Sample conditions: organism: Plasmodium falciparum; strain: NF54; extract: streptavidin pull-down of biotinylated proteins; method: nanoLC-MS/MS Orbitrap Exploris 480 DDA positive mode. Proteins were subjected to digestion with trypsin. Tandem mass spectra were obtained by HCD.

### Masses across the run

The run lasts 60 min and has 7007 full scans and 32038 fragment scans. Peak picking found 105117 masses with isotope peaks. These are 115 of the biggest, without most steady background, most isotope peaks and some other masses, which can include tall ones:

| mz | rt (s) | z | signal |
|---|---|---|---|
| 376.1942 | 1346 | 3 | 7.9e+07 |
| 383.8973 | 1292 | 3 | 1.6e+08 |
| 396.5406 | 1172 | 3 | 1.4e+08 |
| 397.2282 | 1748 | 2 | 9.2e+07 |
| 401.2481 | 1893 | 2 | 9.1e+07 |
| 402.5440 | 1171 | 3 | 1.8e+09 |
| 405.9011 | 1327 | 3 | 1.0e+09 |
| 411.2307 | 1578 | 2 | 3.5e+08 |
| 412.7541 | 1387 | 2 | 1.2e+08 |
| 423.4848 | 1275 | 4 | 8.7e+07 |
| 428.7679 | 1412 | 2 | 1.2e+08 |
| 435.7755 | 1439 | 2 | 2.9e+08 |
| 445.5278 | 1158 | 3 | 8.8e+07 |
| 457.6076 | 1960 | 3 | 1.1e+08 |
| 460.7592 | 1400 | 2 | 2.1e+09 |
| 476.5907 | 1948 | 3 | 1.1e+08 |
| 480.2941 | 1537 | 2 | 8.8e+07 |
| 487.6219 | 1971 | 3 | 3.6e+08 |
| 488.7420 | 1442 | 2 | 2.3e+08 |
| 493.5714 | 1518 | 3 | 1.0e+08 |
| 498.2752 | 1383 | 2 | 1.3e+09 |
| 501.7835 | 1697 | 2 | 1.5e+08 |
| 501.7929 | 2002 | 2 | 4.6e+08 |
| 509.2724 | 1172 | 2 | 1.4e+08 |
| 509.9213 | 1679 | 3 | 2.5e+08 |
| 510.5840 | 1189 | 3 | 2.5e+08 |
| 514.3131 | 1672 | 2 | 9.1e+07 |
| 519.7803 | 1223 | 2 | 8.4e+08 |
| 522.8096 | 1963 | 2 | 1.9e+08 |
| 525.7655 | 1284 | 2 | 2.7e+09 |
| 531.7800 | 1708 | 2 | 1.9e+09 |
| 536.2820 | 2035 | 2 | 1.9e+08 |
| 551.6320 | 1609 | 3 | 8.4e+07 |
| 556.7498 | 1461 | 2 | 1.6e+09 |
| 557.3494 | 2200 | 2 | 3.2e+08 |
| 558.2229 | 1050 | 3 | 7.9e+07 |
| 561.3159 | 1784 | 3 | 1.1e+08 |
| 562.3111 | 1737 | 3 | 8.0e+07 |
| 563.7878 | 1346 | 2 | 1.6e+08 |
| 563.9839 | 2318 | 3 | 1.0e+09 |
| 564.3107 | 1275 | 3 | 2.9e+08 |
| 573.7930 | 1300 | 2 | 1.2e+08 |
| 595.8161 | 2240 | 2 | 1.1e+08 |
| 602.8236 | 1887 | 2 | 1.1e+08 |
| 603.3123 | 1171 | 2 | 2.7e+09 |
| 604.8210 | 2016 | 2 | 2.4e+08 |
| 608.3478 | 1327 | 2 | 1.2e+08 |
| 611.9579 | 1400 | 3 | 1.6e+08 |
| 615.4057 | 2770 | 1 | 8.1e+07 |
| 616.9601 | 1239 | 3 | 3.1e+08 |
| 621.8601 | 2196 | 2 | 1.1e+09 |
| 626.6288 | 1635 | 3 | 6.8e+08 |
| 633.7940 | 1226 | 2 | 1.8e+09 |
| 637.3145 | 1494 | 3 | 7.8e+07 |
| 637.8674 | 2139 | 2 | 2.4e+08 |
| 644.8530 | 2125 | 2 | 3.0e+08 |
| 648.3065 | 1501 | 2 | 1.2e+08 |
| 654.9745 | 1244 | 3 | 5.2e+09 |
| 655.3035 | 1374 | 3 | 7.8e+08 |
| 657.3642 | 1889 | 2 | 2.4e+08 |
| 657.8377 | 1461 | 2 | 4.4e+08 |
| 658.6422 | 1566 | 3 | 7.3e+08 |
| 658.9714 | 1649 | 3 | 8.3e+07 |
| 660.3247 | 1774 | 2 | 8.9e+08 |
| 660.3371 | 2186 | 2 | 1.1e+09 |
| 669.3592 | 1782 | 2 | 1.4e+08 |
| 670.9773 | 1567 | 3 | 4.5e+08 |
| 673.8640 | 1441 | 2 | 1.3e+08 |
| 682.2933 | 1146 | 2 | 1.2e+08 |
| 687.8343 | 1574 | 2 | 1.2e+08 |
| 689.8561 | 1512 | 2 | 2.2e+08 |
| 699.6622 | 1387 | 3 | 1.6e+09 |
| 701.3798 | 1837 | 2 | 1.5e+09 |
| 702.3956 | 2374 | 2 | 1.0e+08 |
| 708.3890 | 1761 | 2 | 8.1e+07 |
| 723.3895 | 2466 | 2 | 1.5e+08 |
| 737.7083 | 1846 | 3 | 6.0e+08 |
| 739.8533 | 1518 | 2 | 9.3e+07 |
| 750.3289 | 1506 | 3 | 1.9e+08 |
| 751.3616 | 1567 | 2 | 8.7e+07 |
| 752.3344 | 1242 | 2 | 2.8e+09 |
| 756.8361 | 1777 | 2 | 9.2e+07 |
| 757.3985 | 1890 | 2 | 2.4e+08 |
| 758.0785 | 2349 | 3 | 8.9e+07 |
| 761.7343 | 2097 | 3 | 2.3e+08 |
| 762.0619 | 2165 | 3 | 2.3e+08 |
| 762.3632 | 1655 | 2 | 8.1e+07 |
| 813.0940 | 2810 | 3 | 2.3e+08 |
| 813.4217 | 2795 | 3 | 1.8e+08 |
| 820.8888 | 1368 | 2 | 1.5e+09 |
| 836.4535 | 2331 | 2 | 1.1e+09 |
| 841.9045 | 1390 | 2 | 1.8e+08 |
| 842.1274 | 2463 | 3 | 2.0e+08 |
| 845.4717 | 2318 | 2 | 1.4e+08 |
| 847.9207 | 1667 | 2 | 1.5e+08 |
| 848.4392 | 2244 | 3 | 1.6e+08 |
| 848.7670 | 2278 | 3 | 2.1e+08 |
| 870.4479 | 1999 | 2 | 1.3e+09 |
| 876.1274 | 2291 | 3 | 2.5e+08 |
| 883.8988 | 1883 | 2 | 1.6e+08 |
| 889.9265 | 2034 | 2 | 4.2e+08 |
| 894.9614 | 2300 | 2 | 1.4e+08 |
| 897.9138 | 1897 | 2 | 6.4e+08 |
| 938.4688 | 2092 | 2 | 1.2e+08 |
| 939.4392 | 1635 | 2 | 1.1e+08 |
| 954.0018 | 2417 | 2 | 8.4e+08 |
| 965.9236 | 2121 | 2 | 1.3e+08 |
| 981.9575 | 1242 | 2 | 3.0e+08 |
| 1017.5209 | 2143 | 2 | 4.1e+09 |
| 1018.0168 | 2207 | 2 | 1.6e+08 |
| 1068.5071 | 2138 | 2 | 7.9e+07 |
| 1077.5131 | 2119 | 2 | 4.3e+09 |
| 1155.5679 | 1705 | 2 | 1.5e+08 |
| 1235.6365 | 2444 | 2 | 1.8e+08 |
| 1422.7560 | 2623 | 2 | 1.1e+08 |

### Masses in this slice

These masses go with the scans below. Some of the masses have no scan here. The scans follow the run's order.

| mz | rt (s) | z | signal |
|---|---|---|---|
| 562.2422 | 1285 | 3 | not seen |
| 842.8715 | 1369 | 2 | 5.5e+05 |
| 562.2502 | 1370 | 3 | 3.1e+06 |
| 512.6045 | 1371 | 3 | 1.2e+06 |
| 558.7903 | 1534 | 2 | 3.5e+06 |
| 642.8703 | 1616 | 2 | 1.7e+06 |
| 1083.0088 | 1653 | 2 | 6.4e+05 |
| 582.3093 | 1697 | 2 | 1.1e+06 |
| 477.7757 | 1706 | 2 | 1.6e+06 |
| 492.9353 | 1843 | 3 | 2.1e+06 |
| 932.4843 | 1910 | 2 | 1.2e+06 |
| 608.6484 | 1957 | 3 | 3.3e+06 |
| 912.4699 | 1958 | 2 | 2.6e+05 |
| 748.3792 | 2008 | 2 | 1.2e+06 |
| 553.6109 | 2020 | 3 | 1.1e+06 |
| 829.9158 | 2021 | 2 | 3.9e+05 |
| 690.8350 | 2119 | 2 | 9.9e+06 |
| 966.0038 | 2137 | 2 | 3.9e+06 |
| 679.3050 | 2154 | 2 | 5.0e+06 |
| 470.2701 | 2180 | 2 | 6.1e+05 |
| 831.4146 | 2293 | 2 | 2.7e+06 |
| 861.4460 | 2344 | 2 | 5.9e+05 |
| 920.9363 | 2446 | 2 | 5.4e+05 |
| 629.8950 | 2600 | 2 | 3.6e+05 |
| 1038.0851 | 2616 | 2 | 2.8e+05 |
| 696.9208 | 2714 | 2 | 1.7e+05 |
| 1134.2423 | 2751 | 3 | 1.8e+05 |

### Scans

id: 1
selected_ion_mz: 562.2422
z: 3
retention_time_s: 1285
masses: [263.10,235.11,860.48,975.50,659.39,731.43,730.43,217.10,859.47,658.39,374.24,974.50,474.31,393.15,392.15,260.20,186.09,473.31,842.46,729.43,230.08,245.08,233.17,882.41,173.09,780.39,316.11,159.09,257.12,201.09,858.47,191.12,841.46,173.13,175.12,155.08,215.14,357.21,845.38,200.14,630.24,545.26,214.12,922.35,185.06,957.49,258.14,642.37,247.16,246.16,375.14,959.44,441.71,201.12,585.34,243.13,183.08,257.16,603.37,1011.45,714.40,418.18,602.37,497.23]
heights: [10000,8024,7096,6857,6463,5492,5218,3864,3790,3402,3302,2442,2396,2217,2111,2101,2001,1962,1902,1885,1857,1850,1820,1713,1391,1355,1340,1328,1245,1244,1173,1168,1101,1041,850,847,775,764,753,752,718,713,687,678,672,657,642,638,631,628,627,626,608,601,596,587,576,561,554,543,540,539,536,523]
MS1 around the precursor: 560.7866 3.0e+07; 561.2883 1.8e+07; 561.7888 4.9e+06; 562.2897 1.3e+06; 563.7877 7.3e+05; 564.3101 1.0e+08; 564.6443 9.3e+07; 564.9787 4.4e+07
Ions assigned: 257.16 y2-H2O, 258.14 y2-NH3, 233.17 a2
ID: LFTVSC[+57.0215]M[+15.9949]HGDMDQK
How sure: 0.40
Alternative assignments: LFTVSC[+57.0215]MHGDM[+15.9949]DQK (confidence 0.20); other (confidence 0.40)
Another precursor seems to contribute: FDEAGQVNLK (2+), giving 260.20 y2, 263.10 b2, 374.24 y3, 392.15 b3, 473.31 y4, 658.39 y6, 858.47 y8

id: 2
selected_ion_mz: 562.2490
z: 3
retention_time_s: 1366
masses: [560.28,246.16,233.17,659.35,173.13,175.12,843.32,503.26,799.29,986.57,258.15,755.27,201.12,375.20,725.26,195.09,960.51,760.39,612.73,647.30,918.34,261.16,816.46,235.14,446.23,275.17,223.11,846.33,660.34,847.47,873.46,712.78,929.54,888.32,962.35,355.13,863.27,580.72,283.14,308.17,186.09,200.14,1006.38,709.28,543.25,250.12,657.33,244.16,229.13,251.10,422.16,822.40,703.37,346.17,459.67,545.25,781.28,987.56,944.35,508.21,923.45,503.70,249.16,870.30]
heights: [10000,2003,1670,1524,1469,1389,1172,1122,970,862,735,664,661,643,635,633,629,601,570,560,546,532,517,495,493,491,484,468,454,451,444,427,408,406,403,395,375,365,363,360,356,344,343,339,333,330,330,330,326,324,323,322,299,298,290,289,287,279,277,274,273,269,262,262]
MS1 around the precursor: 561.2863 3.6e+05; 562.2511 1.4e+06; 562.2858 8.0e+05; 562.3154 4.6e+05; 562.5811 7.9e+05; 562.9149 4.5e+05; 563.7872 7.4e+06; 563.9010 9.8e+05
Ions assigned: 275.17 y2, 709.28 y6, 846.33 y7, 612.73 y10^2, 712.78 y12^2, 261.16 b2, 258.15 y2-NH3, 580.72 y10-CH4SO^2, 233.17 a2
ID: LFTVSC[+57.0215]MHGDM[+15.9949]DQK
How sure: 0.90

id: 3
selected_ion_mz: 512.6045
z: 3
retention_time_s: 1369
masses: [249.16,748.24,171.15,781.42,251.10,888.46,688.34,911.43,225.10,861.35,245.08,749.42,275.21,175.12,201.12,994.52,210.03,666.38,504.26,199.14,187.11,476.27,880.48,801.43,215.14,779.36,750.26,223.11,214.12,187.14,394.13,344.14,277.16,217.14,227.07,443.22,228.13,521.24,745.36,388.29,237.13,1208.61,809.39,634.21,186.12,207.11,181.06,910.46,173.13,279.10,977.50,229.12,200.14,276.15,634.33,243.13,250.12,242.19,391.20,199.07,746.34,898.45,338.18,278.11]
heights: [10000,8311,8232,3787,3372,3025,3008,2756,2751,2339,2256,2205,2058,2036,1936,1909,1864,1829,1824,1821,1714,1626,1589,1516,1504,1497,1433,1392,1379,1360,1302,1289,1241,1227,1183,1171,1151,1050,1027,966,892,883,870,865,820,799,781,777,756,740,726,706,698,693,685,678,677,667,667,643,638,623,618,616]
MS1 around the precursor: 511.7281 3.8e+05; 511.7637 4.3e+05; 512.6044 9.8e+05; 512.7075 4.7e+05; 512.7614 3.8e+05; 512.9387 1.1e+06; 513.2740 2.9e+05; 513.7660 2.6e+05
Ions assigned: 275.21 y2, 388.29 y3, 666.38 y5, 781.42 y6, 391.20 y6^2, 880.48 y7, 994.52 y8, 1208.61 y10, 199.14 b2, 443.22 b4, 977.50 y8-NH3, 171.15 a2, 344.14 int(VED), 394.13 int(DYD)
ID: VVEDVNVDYDIKK
How sure: 0.99
Another precursor seems to contribute: HSLPDGLMR (2+), giving 175.12 y1, 225.10 b2, 338.18 b3, 476.27 y4, 688.34 y6, 801.43 y7, 888.46 y8

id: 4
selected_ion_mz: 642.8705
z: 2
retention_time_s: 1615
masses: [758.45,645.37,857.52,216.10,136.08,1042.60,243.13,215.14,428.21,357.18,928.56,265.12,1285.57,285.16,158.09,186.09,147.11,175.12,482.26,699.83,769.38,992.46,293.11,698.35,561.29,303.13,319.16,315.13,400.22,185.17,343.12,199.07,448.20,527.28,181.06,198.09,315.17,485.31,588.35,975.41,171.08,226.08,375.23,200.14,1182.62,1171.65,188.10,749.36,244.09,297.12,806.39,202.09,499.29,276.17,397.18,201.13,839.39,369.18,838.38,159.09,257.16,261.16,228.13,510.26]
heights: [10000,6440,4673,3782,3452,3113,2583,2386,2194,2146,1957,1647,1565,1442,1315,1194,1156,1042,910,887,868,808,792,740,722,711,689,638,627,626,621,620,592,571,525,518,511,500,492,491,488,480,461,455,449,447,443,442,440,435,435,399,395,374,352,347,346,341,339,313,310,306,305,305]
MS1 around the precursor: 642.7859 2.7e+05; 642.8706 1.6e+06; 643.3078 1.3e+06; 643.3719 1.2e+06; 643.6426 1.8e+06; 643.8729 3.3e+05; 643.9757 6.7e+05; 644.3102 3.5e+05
Ions assigned: 175.12 y1, 276.17 y2, 375.23 y3, 588.35 y5, 645.37 y6, 758.45 y7, 857.52 y8, 928.56 y9, 1042.60 y10, 1171.65 y11, 243.13 b2, 357.18 b3, 428.21 b4, 527.28 b5, 158.09 y1-NH3, 510.26 b5-NH3, 215.14 a2, 400.22 a4, 499.29 a5, 186.09 int(NA), 201.13 int(VT), 216.10 int(EN-CO), 226.08 int(EN-H2O), 244.09 int(EN), 285.16 int(NAV)
ID: LENAVIGNVVTR
How sure: 0.99

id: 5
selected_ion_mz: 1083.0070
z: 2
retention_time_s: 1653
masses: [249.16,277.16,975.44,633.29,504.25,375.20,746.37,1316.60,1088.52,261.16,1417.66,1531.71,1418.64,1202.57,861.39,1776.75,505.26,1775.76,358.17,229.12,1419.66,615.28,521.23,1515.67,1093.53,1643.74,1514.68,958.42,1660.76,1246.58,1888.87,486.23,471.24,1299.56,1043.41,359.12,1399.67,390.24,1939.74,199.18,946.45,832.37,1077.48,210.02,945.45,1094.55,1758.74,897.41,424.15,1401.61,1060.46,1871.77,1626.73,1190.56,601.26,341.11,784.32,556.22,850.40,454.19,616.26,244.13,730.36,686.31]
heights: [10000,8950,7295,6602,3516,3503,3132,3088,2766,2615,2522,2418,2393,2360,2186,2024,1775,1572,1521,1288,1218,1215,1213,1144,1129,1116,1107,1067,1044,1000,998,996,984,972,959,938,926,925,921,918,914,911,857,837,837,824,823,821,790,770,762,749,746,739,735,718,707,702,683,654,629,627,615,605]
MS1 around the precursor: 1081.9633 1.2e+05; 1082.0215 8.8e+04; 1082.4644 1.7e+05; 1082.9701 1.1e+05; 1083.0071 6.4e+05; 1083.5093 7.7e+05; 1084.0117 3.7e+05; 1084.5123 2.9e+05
Ions assigned: 261.16 y2, 375.20 y3, 504.25 y4, 633.29 y5, 746.37 y6, 861.39 y7, 975.44 y8, 1088.52 y9, 1202.57 y10, 1316.60 y11, 1417.66 y12, 1531.71 y13, 1660.76 y14, 1775.76 y15, 1888.87 y16, 277.16 b2, 390.24 b3, 505.26 b4, 1077.48 b9, 1190.56 b10, 1419.66 b12, 244.13 y2-NH3, 358.17 y3-NH3, 486.23 y4-H2O, 615.28 y5-H2O, 616.26 y5-NH3, 958.42 y8-NH3, 1299.56 y11-NH3, 1399.67 y12-H2O, 1514.68 y13-NH3, 1758.74 y15-NH3, 832.37 b7-NH3, 945.45 b8-H2O, 1060.46 b9-NH3, 1401.61 b12-H2O, 1515.67 b13-NH3, 1643.74 b14-H2O, 249.16 a2, 229.12 int(LD), 359.12 int(DEN), 946.45 b8-H2O 13C, 1776.75 y15 13C
ID: YLLDENTNNINDIEENNK
How sure: 0.99

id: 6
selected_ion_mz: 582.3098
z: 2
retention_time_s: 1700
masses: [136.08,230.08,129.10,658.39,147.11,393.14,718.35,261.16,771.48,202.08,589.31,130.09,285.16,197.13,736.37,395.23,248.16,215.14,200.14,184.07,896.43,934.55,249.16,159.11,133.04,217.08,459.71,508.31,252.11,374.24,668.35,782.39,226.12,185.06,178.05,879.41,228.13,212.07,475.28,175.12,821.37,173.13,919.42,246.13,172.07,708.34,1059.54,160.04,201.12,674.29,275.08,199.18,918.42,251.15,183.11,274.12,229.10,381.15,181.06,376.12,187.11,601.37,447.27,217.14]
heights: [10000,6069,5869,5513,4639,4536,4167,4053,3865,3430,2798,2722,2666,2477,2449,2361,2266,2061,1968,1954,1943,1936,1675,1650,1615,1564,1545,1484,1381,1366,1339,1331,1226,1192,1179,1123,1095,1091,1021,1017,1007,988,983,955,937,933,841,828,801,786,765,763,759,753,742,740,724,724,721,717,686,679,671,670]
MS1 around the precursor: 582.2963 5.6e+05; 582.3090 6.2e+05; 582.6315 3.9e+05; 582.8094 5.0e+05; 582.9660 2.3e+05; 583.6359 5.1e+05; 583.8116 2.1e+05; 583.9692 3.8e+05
Ions assigned: 147.11 y1, 261.16 y2, 374.24 y3, 601.37 y5, 658.39 y6, 771.48 y7, 934.55 y8, 230.08 b2, 393.14 b3, 129.10 y1-H2O, 130.09 y1-NH3, 212.07 b2-H2O, 376.12 b3-NH3, 202.08 a2, 172.07 int(GN), 200.14 int(NL-CO), 228.13 int(NL), 285.16 int(IGN), 136.08 imm(Y)
ID: NDYIGNLINK
How sure: 0.99

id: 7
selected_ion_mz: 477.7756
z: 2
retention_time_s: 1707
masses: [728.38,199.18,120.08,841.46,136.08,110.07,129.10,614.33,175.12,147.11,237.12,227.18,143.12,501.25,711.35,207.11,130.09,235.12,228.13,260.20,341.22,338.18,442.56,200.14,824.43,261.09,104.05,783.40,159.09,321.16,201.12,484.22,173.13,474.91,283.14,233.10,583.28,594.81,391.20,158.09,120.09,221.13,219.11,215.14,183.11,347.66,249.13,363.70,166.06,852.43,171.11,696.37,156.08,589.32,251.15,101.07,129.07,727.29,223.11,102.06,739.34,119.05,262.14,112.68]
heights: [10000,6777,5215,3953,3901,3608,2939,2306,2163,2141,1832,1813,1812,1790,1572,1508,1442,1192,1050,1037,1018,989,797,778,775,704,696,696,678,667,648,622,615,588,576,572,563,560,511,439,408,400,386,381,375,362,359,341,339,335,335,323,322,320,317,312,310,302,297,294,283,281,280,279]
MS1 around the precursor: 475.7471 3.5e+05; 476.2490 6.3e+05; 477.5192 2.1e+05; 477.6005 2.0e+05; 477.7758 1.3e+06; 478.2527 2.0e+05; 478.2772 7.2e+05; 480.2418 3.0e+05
Ions assigned: 175.12 y1, 338.18 y2, 501.25 y3, 614.33 y4, 728.38 y5, 841.46 y6, 227.18 b2, 341.22 b3, 158.09 y1-NH3, 321.16 y2-NH3, 484.22 y3-NH3, 711.35 y5-NH3, 824.43 y6-NH3, 199.18 a2, 200.14 int(LN-CO), 228.13 int(LN), 391.20 int(NLY), 136.08 imm(Y)
ID: ILNLYYR
How sure: 0.99

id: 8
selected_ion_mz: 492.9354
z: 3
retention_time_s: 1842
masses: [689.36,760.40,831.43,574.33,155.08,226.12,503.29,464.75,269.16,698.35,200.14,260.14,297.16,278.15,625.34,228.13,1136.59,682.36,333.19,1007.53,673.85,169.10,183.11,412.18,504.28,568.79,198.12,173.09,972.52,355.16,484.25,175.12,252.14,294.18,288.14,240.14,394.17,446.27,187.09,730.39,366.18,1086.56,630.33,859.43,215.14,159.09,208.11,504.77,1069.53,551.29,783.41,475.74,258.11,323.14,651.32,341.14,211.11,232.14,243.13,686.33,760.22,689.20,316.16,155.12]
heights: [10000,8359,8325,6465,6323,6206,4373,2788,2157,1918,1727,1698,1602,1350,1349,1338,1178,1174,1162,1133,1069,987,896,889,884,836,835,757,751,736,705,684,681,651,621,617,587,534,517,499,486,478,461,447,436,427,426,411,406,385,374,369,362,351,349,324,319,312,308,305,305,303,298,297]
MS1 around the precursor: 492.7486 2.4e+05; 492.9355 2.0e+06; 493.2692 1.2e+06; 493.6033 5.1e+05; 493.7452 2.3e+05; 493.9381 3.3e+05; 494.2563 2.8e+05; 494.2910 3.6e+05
Ions assigned: 278.15 y2, 651.32 y5, 1007.53 y8, 1136.59 y9, 568.79 y9^2, 625.34 y10^2, 682.36 y11^2, 228.13 b2, 673.85 y11-NH3^2, 211.11 b2-NH3, 200.14 a2
ID: INLETVRPFEMK
How sure: 0.90

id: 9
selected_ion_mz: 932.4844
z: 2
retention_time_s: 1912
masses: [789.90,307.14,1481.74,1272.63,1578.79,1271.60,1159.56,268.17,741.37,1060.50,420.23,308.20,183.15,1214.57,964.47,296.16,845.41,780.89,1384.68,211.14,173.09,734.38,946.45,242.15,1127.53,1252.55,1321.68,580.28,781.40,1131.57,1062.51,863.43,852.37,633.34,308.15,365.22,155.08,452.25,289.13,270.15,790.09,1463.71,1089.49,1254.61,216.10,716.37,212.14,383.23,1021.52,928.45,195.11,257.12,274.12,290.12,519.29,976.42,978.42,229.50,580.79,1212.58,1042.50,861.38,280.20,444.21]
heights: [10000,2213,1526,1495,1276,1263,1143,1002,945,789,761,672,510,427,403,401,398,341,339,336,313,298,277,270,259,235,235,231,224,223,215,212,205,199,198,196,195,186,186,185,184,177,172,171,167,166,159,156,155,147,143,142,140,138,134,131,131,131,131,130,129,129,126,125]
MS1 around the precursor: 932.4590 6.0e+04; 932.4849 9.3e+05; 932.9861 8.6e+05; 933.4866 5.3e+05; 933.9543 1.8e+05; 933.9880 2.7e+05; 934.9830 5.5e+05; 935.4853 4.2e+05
Ions assigned: 307.14 y2, 420.23 y3, 519.29 y4, 633.34 y5, 734.38 y6, 863.43 y7, 964.47 y8, 1127.53 y9, 1214.57 y10, 1271.60 y11, 1384.68 y12, 1481.74 y13, 741.37 y13^2, 1578.79 y14, 789.90 y14^2, 173.09 b2, 383.23 b4, 289.13 y2-H2O, 290.12 y2-NH3, 716.37 y6-H2O, 845.41 y7-H2O, 946.45 y8-H2O, 1463.71 y13-H2O, 780.89 y14-H2O^2, 155.08 b2-H2O, 268.17 b3-H2O, 365.22 b4-H2O, 183.15 int(LP-CO), 195.11 int(PP), 211.14 int(LP), 216.10 int(TN), 274.12 int(IC[+57.0215]), 308.20 int(LPP), 444.21 int(ETNV), 452.25 int(PPIGS)
ID: ATLPPIGSYTETNVIC[+57.0215]K
How sure: 0.99

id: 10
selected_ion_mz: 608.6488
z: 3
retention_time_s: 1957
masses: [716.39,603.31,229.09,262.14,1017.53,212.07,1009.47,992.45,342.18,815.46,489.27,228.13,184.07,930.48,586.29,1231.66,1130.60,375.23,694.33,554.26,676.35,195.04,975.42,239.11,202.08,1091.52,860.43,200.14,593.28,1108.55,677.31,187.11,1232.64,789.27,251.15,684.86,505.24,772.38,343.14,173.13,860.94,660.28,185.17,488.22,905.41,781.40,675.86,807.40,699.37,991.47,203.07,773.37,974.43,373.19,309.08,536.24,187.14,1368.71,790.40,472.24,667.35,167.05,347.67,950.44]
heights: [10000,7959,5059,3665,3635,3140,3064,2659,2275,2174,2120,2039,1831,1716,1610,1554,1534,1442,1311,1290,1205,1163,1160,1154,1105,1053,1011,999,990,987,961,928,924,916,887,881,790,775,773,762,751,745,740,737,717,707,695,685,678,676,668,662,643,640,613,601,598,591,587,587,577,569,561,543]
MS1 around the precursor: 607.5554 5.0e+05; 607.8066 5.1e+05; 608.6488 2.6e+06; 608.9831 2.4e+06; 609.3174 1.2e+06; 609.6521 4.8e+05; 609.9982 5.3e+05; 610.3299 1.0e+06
Ions assigned: 262.14 y2, 375.23 y3, 489.27 y4, 603.31 y5, 716.39 y6, 815.46 y7, 930.48 y8, 1017.53 y9, 1130.60 y10, 1231.66 y11, 1368.71 y12, 684.86 y12^2, 229.09 b2, 343.14 b3, 593.28 b5, 694.33 b6, 347.67 b6^2, 1009.47 b9, 505.24 b9^2, 1108.55 b10, 472.24 y4-NH3, 586.29 y5-NH3, 699.37 y6-NH3, 675.86 y12-H2O^2, 676.35 y12-NH3^2, 212.07 b2-NH3, 677.31 b6-NH3, 991.47 b9-H2O, 992.45 b9-NH3, 1091.52 b10-NH3, 200.14 int(NI-CO), 203.07 int(SD), 228.13 int(NI), 239.11 int(HT), 251.15 int(IH), 342.18 int(NNI)
ID: NNNIHTLSDVLNNIDK
How sure: 0.99

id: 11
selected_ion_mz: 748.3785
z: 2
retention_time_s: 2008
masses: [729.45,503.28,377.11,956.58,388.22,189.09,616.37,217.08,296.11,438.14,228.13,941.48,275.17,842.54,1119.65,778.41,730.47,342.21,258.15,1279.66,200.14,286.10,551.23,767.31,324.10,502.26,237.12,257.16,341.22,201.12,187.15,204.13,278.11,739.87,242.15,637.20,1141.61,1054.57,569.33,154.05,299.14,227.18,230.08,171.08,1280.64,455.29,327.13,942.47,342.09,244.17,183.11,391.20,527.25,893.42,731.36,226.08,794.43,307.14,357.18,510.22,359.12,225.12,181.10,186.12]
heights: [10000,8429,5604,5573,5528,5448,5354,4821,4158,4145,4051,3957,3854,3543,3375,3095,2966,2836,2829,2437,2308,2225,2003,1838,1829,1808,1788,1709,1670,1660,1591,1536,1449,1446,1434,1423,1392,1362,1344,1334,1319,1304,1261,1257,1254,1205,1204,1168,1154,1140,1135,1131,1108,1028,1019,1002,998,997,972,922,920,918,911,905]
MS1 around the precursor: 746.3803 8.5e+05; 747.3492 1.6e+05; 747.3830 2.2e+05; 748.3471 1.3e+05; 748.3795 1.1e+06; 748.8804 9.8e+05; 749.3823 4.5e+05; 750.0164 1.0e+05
Ions assigned: 275.17 y2, 503.28 y4, 616.37 y5, 729.45 y6, 842.54 y7, 956.58 y8, 1119.65 y9, 1279.66 y10, 217.08 b2, 377.11 b3, 767.31 b6, 257.16 y2-H2O, 258.15 y2-NH3, 637.20 b5-NH3, 189.09 a2, 739.87 parent-NH3^2, 200.14 int(NI-CO), 227.18 int(IL), 228.13 int(NI), 242.15 int(IQ), 278.11 int(YN), 296.11 int(C[+57.0215]Y-CO), 324.10 int(C[+57.0215]Y), 341.22 int(NIL), 342.21 int(LID), 357.18 int(DIQ), 391.20 int(YNI), 438.14 int(C[+57.0215]YN), 455.29 int(ILID), 551.23 int(C[+57.0215]YNI)
ID: SEC[+57.0215]YNILIDIQK
How sure: 0.99

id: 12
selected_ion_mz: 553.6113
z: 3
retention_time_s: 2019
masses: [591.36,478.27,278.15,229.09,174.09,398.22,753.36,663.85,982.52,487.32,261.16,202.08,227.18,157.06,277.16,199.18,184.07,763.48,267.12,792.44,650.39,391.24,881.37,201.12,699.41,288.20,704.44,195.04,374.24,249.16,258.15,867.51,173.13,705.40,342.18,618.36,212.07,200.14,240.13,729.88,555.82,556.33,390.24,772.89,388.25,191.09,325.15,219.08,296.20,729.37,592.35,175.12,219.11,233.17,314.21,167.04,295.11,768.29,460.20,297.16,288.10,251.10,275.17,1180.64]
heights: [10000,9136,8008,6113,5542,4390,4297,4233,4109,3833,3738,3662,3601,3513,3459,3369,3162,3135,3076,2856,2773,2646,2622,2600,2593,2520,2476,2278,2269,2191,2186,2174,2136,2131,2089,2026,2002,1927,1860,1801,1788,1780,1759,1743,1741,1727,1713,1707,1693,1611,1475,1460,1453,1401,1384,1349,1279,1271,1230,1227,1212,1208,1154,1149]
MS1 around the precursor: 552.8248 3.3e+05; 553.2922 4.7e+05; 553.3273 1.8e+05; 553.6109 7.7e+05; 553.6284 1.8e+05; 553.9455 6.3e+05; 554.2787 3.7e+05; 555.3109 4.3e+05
Ions assigned: 278.15 y2, 391.24 y3, 478.27 y4, 591.36 y5, 704.44 y6, 867.51 y7, 982.52 y8, 555.82 y9^2, 663.85 y11^2, 729.37 y12^2, 772.89 y13^2, 202.08 b2, 184.07 b2-H2O, 174.09 a2, 296.20 int(LLS-H2O), 314.21 int(LLS), 390.24 int(YLL), 460.20 int(SEKD)
ID: NSMSEKDYLLSLMK
How sure: 0.99
Another precursor seems to contribute: NNILYILNK (2+), giving 229.09 b2, 261.16 y2, 342.18 b3, 374.24 y3, 487.32 y4, 650.39 y5, 763.48 y6

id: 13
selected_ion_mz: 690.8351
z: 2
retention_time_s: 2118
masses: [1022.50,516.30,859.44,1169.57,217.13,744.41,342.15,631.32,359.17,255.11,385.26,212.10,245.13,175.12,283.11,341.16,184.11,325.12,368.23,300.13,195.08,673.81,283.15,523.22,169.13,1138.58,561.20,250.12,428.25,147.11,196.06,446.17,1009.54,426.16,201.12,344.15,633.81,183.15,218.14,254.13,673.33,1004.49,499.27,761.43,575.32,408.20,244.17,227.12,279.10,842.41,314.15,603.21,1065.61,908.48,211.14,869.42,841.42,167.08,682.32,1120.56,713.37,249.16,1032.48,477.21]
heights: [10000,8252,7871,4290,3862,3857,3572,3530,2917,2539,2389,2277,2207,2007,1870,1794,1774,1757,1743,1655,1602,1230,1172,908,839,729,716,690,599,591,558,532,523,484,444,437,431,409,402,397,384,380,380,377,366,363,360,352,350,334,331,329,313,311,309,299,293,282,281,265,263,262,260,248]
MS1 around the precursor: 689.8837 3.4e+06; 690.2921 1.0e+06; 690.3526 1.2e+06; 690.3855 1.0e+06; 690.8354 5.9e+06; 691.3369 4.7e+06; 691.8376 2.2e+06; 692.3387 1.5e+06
Ions assigned: 175.12 y1, 385.26 y3, 516.30 y4, 631.32 y5, 744.41 y6, 859.44 y7, 1022.50 y8, 1169.57 y9, 633.81 y10^2, 212.10 b2, 359.17 b3, 368.23 y3-NH3, 499.27 y4-NH3, 841.42 y7-H2O, 842.41 y7-NH3, 1004.49 y8-H2O, 195.08 b2-NH3, 341.16 b3-H2O, 342.15 b3-NH3, 184.11 a2, 682.32 parent-NH3^2, 183.15 int(PI-CO), 211.14 int(PI), 217.13 int(PF-CO), 245.13 int(PF), 279.10 int(YD), 344.15 int(DID), 408.20 int(PFY), 426.16 int(FYD), 523.22 int(PFYD), 218.14 int(PF-CO) 13C
ID: NPFYDIDMPIR
How sure: 0.99

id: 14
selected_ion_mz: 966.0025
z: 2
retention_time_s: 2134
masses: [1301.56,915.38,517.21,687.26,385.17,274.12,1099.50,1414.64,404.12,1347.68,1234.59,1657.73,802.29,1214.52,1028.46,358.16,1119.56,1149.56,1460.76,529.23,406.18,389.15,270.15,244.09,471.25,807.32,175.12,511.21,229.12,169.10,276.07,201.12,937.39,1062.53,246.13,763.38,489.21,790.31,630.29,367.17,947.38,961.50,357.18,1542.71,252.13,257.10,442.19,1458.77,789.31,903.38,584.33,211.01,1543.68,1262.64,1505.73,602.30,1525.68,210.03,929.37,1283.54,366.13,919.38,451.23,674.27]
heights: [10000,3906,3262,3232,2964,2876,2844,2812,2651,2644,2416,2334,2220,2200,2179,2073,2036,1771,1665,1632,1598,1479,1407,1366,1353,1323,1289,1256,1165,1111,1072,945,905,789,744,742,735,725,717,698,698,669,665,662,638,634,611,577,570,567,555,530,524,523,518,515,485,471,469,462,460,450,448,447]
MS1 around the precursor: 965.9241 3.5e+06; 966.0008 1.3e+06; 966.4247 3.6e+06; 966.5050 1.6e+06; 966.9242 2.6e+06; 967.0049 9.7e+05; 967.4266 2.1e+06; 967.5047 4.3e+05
Ions assigned: 175.12 y1, 451.23 y3, 961.50 y6, 1062.53 y7, 1119.56 y8, 1234.59 y9, 1347.68 y10, 1460.76 y11, 229.12 b2, 358.16 b3, 471.25 b4, 584.33 b5, 201.12 a2
ID: VEEIIIDGTGK[+226.0776]VFER
How sure: 0.90

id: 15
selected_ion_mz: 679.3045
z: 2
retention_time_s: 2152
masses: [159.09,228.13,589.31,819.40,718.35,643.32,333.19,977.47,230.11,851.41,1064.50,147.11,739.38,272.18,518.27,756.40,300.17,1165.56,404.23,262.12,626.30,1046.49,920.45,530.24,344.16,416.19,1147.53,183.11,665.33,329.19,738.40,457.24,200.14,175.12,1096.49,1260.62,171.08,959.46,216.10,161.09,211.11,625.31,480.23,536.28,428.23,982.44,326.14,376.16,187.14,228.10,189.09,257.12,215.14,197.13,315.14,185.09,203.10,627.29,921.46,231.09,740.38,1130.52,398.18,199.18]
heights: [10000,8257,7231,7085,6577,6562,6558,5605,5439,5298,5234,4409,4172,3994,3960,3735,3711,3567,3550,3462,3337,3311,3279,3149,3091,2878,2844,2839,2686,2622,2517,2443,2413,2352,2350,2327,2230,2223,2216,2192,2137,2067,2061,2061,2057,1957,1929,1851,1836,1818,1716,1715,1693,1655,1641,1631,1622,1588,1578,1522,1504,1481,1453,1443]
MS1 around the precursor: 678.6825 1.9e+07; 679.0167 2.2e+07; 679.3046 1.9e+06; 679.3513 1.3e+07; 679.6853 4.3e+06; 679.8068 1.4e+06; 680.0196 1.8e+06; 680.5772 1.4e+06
Ions assigned: 175.12 y1, 536.28 y4, 665.33 y5, 851.41 y6, 982.44 y7, 1096.49 y8, 262.12 b2, 376.16 b3, 518.27 y4-H2O, 159.09 imm(W)
ID: FNNMWEVFDR
How sure: 0.99
Another precursor seems to contribute: INTQWLLTSGTTEANAWK (3+), giving 147.11 y1, 228.13 b2, 333.19 y2, 404.23 y3, 457.24 b4, 589.31 y5, 643.32 b5, 718.35 y6, 756.40 b6, 819.40 y7, 920.45 y8, 977.47 y9, 1064.50 y10, 1165.56 y11

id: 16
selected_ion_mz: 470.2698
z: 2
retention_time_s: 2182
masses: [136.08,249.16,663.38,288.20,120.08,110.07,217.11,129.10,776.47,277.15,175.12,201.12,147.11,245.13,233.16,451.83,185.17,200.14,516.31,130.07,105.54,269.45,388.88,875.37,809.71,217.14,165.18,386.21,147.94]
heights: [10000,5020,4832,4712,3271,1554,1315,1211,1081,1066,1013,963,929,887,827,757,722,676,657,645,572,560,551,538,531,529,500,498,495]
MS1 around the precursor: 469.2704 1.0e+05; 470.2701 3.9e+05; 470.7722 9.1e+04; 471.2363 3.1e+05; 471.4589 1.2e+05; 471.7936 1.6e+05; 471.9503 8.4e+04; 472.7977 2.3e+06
Ions assigned: 175.12 y1, 288.20 y2, 516.31 y4, 663.38 y5, 776.47 y6, 277.15 b2, 386.21 y3-NH3, 249.16 a2, 120.08 imm(F), 136.08 imm(Y)
ID: YLFLDIR
How sure: 0.99

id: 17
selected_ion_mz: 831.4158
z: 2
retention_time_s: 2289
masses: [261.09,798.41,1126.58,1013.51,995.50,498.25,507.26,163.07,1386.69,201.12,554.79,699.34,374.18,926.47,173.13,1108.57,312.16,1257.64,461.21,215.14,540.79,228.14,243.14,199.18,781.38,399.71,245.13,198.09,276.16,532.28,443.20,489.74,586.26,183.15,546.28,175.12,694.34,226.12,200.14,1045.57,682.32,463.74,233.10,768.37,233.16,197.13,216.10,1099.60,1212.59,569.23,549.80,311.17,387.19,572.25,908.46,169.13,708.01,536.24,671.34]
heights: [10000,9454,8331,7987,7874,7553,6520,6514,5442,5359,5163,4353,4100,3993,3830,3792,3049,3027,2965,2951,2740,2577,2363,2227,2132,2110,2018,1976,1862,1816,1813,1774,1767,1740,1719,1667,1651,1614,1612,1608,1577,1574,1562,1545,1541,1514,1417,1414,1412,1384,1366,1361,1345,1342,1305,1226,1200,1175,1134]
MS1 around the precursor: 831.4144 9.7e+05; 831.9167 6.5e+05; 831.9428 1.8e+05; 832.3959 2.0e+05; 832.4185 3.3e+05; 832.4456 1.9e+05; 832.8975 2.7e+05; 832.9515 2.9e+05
Ions assigned: 163.07 y2, 276.16 y3, 536.24 y5, 586.26 b5, 699.34 b6, 798.41 b7, 399.71 b7^2, 926.47 b8, 463.74 b8^2, 1013.51 b9, 507.26 b9^2, 1126.58 b10, 1257.64 b11, 1386.69 b12, 387.19 y4-H2O, 226.12 b2-NH3, 569.23 b5-NH3, 682.32 b6-NH3, 781.38 b7-NH3, 908.46 b8-H2O, 995.50 b9-H2O, 498.25 b9-H2O^2, 1108.57 b10-H2O, 554.79 b10-H2O^2, 173.13 int(SI-CO), 198.09 int(QS-H2O), 200.14 int(VQ-CO), 201.12 int(SI), 215.14 int(EL-CO), 216.10 int(QS), 228.14 int(VQ), 233.10 int(ME-CO), 243.14 int(EL), 245.13 int(IM), 261.09 int(ME), 374.18 int(IME), 461.21 int(SIME)
ID: KNNNDLVQSIMELSG
How sure: 0.99

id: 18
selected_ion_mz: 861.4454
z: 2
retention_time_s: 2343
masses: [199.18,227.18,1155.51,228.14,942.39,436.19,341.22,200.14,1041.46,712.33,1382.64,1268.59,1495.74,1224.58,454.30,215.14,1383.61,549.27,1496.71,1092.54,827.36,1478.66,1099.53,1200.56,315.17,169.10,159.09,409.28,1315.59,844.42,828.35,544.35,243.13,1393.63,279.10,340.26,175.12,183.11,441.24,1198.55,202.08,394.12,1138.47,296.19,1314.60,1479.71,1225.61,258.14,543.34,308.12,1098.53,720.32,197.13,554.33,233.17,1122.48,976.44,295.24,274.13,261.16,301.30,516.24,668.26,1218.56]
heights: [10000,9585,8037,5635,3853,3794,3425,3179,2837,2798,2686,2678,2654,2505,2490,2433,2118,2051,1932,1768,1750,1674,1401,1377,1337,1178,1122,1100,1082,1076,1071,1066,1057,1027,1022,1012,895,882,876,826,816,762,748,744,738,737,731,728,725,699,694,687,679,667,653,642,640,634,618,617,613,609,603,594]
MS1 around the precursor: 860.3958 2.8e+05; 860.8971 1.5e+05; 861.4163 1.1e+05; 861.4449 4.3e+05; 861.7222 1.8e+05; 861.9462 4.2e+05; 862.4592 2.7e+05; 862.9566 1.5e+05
Ions assigned: 436.19 y3, 549.27 y4, 712.33 y5, 827.36 y6, 942.39 y7, 1041.46 y8, 1155.51 y9, 1268.59 y10, 1382.64 y11, 227.18 b2, 340.26 b3, 454.30 b4, 258.14 y2-H2O, 1138.47 y9-NH3, 1478.66 y12-NH3, 199.18 a2, 200.14 int(IN-CO), 228.14 int(IN), 279.10 int(DY), 341.22 int(IIN), 394.12 int(DDY), 441.24 int(NINV)
ID: LIININVDDYLC[+57.0215]EK
How sure: 0.99

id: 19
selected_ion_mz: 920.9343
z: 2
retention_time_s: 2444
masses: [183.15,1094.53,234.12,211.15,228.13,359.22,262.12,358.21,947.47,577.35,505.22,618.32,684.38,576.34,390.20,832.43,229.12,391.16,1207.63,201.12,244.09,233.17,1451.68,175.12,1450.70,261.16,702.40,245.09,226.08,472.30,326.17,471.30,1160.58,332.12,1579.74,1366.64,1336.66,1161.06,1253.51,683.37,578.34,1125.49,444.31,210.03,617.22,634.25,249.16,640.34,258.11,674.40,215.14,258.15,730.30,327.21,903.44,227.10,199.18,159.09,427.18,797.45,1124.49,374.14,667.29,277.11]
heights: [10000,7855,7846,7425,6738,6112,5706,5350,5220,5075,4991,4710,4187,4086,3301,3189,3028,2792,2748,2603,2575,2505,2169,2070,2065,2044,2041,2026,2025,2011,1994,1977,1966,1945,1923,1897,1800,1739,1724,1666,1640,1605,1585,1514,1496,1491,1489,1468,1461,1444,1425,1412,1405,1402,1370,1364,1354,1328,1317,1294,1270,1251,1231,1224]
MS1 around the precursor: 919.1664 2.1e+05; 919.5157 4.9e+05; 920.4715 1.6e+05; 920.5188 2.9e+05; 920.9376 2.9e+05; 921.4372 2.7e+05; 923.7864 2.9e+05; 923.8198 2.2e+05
Ions assigned: 390.20 y3, 505.22 y4, 618.32 y5, 832.43 y7, 947.47 y8, 1094.53 y9, 1207.63 y10, 1450.70 y12, 1579.74 y13, 262.12 b2, 391.16 b3, 634.25 b5, 1336.66 b11, 1451.68 b12, 258.15 y2-H2O, 245.09 b2-NH3, 374.14 b3-NH3, 617.22 b5-NH3, 730.30 b6-NH3, 234.12 a2
ID: NFENELFDTIIDNEK
How sure: 0.99

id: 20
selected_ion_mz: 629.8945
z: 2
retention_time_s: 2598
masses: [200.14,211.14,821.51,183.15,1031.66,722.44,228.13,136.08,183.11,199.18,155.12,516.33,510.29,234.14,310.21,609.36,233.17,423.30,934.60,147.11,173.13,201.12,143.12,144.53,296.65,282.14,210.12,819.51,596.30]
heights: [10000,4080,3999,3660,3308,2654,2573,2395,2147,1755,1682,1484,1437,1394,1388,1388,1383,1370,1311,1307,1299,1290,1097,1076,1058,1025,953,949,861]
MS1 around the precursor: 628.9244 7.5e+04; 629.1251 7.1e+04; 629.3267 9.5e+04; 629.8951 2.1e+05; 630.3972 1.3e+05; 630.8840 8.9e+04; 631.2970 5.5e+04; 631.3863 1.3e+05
Ions assigned: 147.11 y1, 234.14 y2, 510.29 y4, 609.36 y5, 722.44 y6, 821.51 y7, 934.60 y8, 1031.66 y9, 516.33 y9^2, 228.13 b2, 200.14 a2, 173.13 int(LS-CO), 183.11 int(LS-H2O), 183.15 int(LP-CO), 201.12 int(LS), 211.14 int(LP), 310.21 int(PLV), 423.30 int(LPLV), 136.08 imm(Y)
ID: NLPLVLVYLSK
How sure: 0.99

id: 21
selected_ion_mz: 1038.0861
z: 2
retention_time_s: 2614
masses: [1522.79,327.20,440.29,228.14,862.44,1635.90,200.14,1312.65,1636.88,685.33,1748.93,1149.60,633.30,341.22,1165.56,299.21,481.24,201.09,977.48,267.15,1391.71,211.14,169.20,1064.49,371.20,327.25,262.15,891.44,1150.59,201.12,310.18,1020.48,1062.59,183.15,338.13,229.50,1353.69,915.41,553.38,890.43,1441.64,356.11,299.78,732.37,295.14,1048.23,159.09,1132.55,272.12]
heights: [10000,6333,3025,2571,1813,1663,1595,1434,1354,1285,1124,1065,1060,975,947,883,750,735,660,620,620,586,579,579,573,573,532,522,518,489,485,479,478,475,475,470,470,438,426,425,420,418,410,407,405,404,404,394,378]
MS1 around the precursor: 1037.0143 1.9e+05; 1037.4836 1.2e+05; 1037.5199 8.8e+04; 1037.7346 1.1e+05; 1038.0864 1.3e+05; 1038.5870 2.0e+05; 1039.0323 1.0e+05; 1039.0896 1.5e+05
Ions assigned: 862.44 y7, 1149.60 y10, 1312.65 y11, 1522.79 y13, 1635.90 y14, 1748.93 y15, 228.14 b2, 327.20 b3, 440.29 b4, 553.38 b5, 1132.55 y10-NH3, 310.18 b3-NH3, 200.14 a2, 299.21 a3, 183.15 int(LP-CO), 201.12 int(SL), 211.14 int(LP)
ID: NLVILPIYSSLPVEYQAR
How sure: 0.90

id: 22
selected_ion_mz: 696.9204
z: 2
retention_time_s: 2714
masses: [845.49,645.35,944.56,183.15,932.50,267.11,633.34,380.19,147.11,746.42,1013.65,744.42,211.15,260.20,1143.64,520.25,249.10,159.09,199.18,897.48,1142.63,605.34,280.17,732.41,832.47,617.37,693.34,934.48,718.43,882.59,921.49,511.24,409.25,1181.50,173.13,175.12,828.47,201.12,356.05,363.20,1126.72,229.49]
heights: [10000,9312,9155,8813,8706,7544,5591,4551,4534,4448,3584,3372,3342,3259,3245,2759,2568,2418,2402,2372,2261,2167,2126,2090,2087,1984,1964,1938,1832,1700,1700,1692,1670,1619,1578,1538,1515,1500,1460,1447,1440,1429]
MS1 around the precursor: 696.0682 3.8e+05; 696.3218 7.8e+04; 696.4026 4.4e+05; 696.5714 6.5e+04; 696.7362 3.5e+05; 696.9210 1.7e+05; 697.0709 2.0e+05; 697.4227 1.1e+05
Ions assigned: 147.11 y1, 260.20 y2, 1013.65 y9, 1126.72 y10, 267.11 b2, 380.19 b3, 511.24 b4, 921.49 b8, 249.10 b2-H2O, 693.34 b6-H2O
ID: [+42.0106]-SHLMSLPIVLLK
How sure: 0.99

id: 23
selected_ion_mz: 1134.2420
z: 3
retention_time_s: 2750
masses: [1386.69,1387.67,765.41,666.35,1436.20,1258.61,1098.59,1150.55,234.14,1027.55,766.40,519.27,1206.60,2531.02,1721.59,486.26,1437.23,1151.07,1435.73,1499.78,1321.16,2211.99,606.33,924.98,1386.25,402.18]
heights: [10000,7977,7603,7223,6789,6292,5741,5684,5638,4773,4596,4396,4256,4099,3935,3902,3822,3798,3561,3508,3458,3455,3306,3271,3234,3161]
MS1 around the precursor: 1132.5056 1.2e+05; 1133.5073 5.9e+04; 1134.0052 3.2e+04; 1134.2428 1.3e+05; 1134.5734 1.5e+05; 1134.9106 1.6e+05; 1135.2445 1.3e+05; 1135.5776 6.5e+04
Ions assigned: 234.14 y2, 519.27 y5, 666.35 y6, 765.41 y7, 1027.55 y9, 1098.59 y10, 1258.61 y11, 1386.69 y12, 1499.78 y13, 1150.55 y20^2, 1435.73 y25^2
ID: GASTTLTELVQSIDKNNEIQC[+57.0215]AYVVFDAVSK
How sure: 0.90

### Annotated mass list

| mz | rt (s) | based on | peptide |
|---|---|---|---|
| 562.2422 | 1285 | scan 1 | LFTVSC[+57.0215]M[+15.9949]HGDMDQK (only a guess) |
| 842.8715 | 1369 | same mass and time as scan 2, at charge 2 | LFTVSC[+57.0215]MHGDM[+15.9949]DQK |
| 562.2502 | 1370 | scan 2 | LFTVSC[+57.0215]MHGDM[+15.9949]DQK |
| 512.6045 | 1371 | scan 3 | VVEDVNVDYDIKK |
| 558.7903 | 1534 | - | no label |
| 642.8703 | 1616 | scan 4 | LENAVIGNVVTR |
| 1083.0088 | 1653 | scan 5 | YLLDENTNNINDIEENNK |
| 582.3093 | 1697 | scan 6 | NDYIGNLINK |
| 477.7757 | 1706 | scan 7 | ILNLYYR |
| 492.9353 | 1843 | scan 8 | INLETVRPFEMK |
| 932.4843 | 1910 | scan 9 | ATLPPIGSYTETNVIC[+57.0215]K |
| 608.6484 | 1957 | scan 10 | NNNIHTLSDVLNNIDK |
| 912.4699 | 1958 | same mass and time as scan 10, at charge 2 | NNNIHTLSDVLNNIDK |
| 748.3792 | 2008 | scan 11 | SEC[+57.0215]YNILIDIQK |
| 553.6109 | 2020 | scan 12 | NSMSEKDYLLSLMK |
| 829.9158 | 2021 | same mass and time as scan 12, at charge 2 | NSMSEKDYLLSLMK |
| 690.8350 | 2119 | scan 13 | NPFYDIDMPIR |
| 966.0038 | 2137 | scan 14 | VEEIIIDGTGK[+226.0776]VFER |
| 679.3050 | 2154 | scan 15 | FNNMWEVFDR |
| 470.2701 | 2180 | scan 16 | YLFLDIR |
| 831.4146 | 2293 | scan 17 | KNNNDLVQSIMELSG |
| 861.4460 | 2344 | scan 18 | LIININVDDYLC[+57.0215]EK |
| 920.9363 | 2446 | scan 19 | NFENELFDTIIDNEK |
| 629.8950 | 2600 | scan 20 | NLPLVLVYLSK |
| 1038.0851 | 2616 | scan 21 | NLVILPIYSSLPVEYQAR |
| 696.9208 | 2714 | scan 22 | [+42.0106]-SHLMSLPIVLLK |
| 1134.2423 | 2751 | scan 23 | GASTTLTELVQSIDKNNEIQC[+57.0215]AYVVFDAVSK |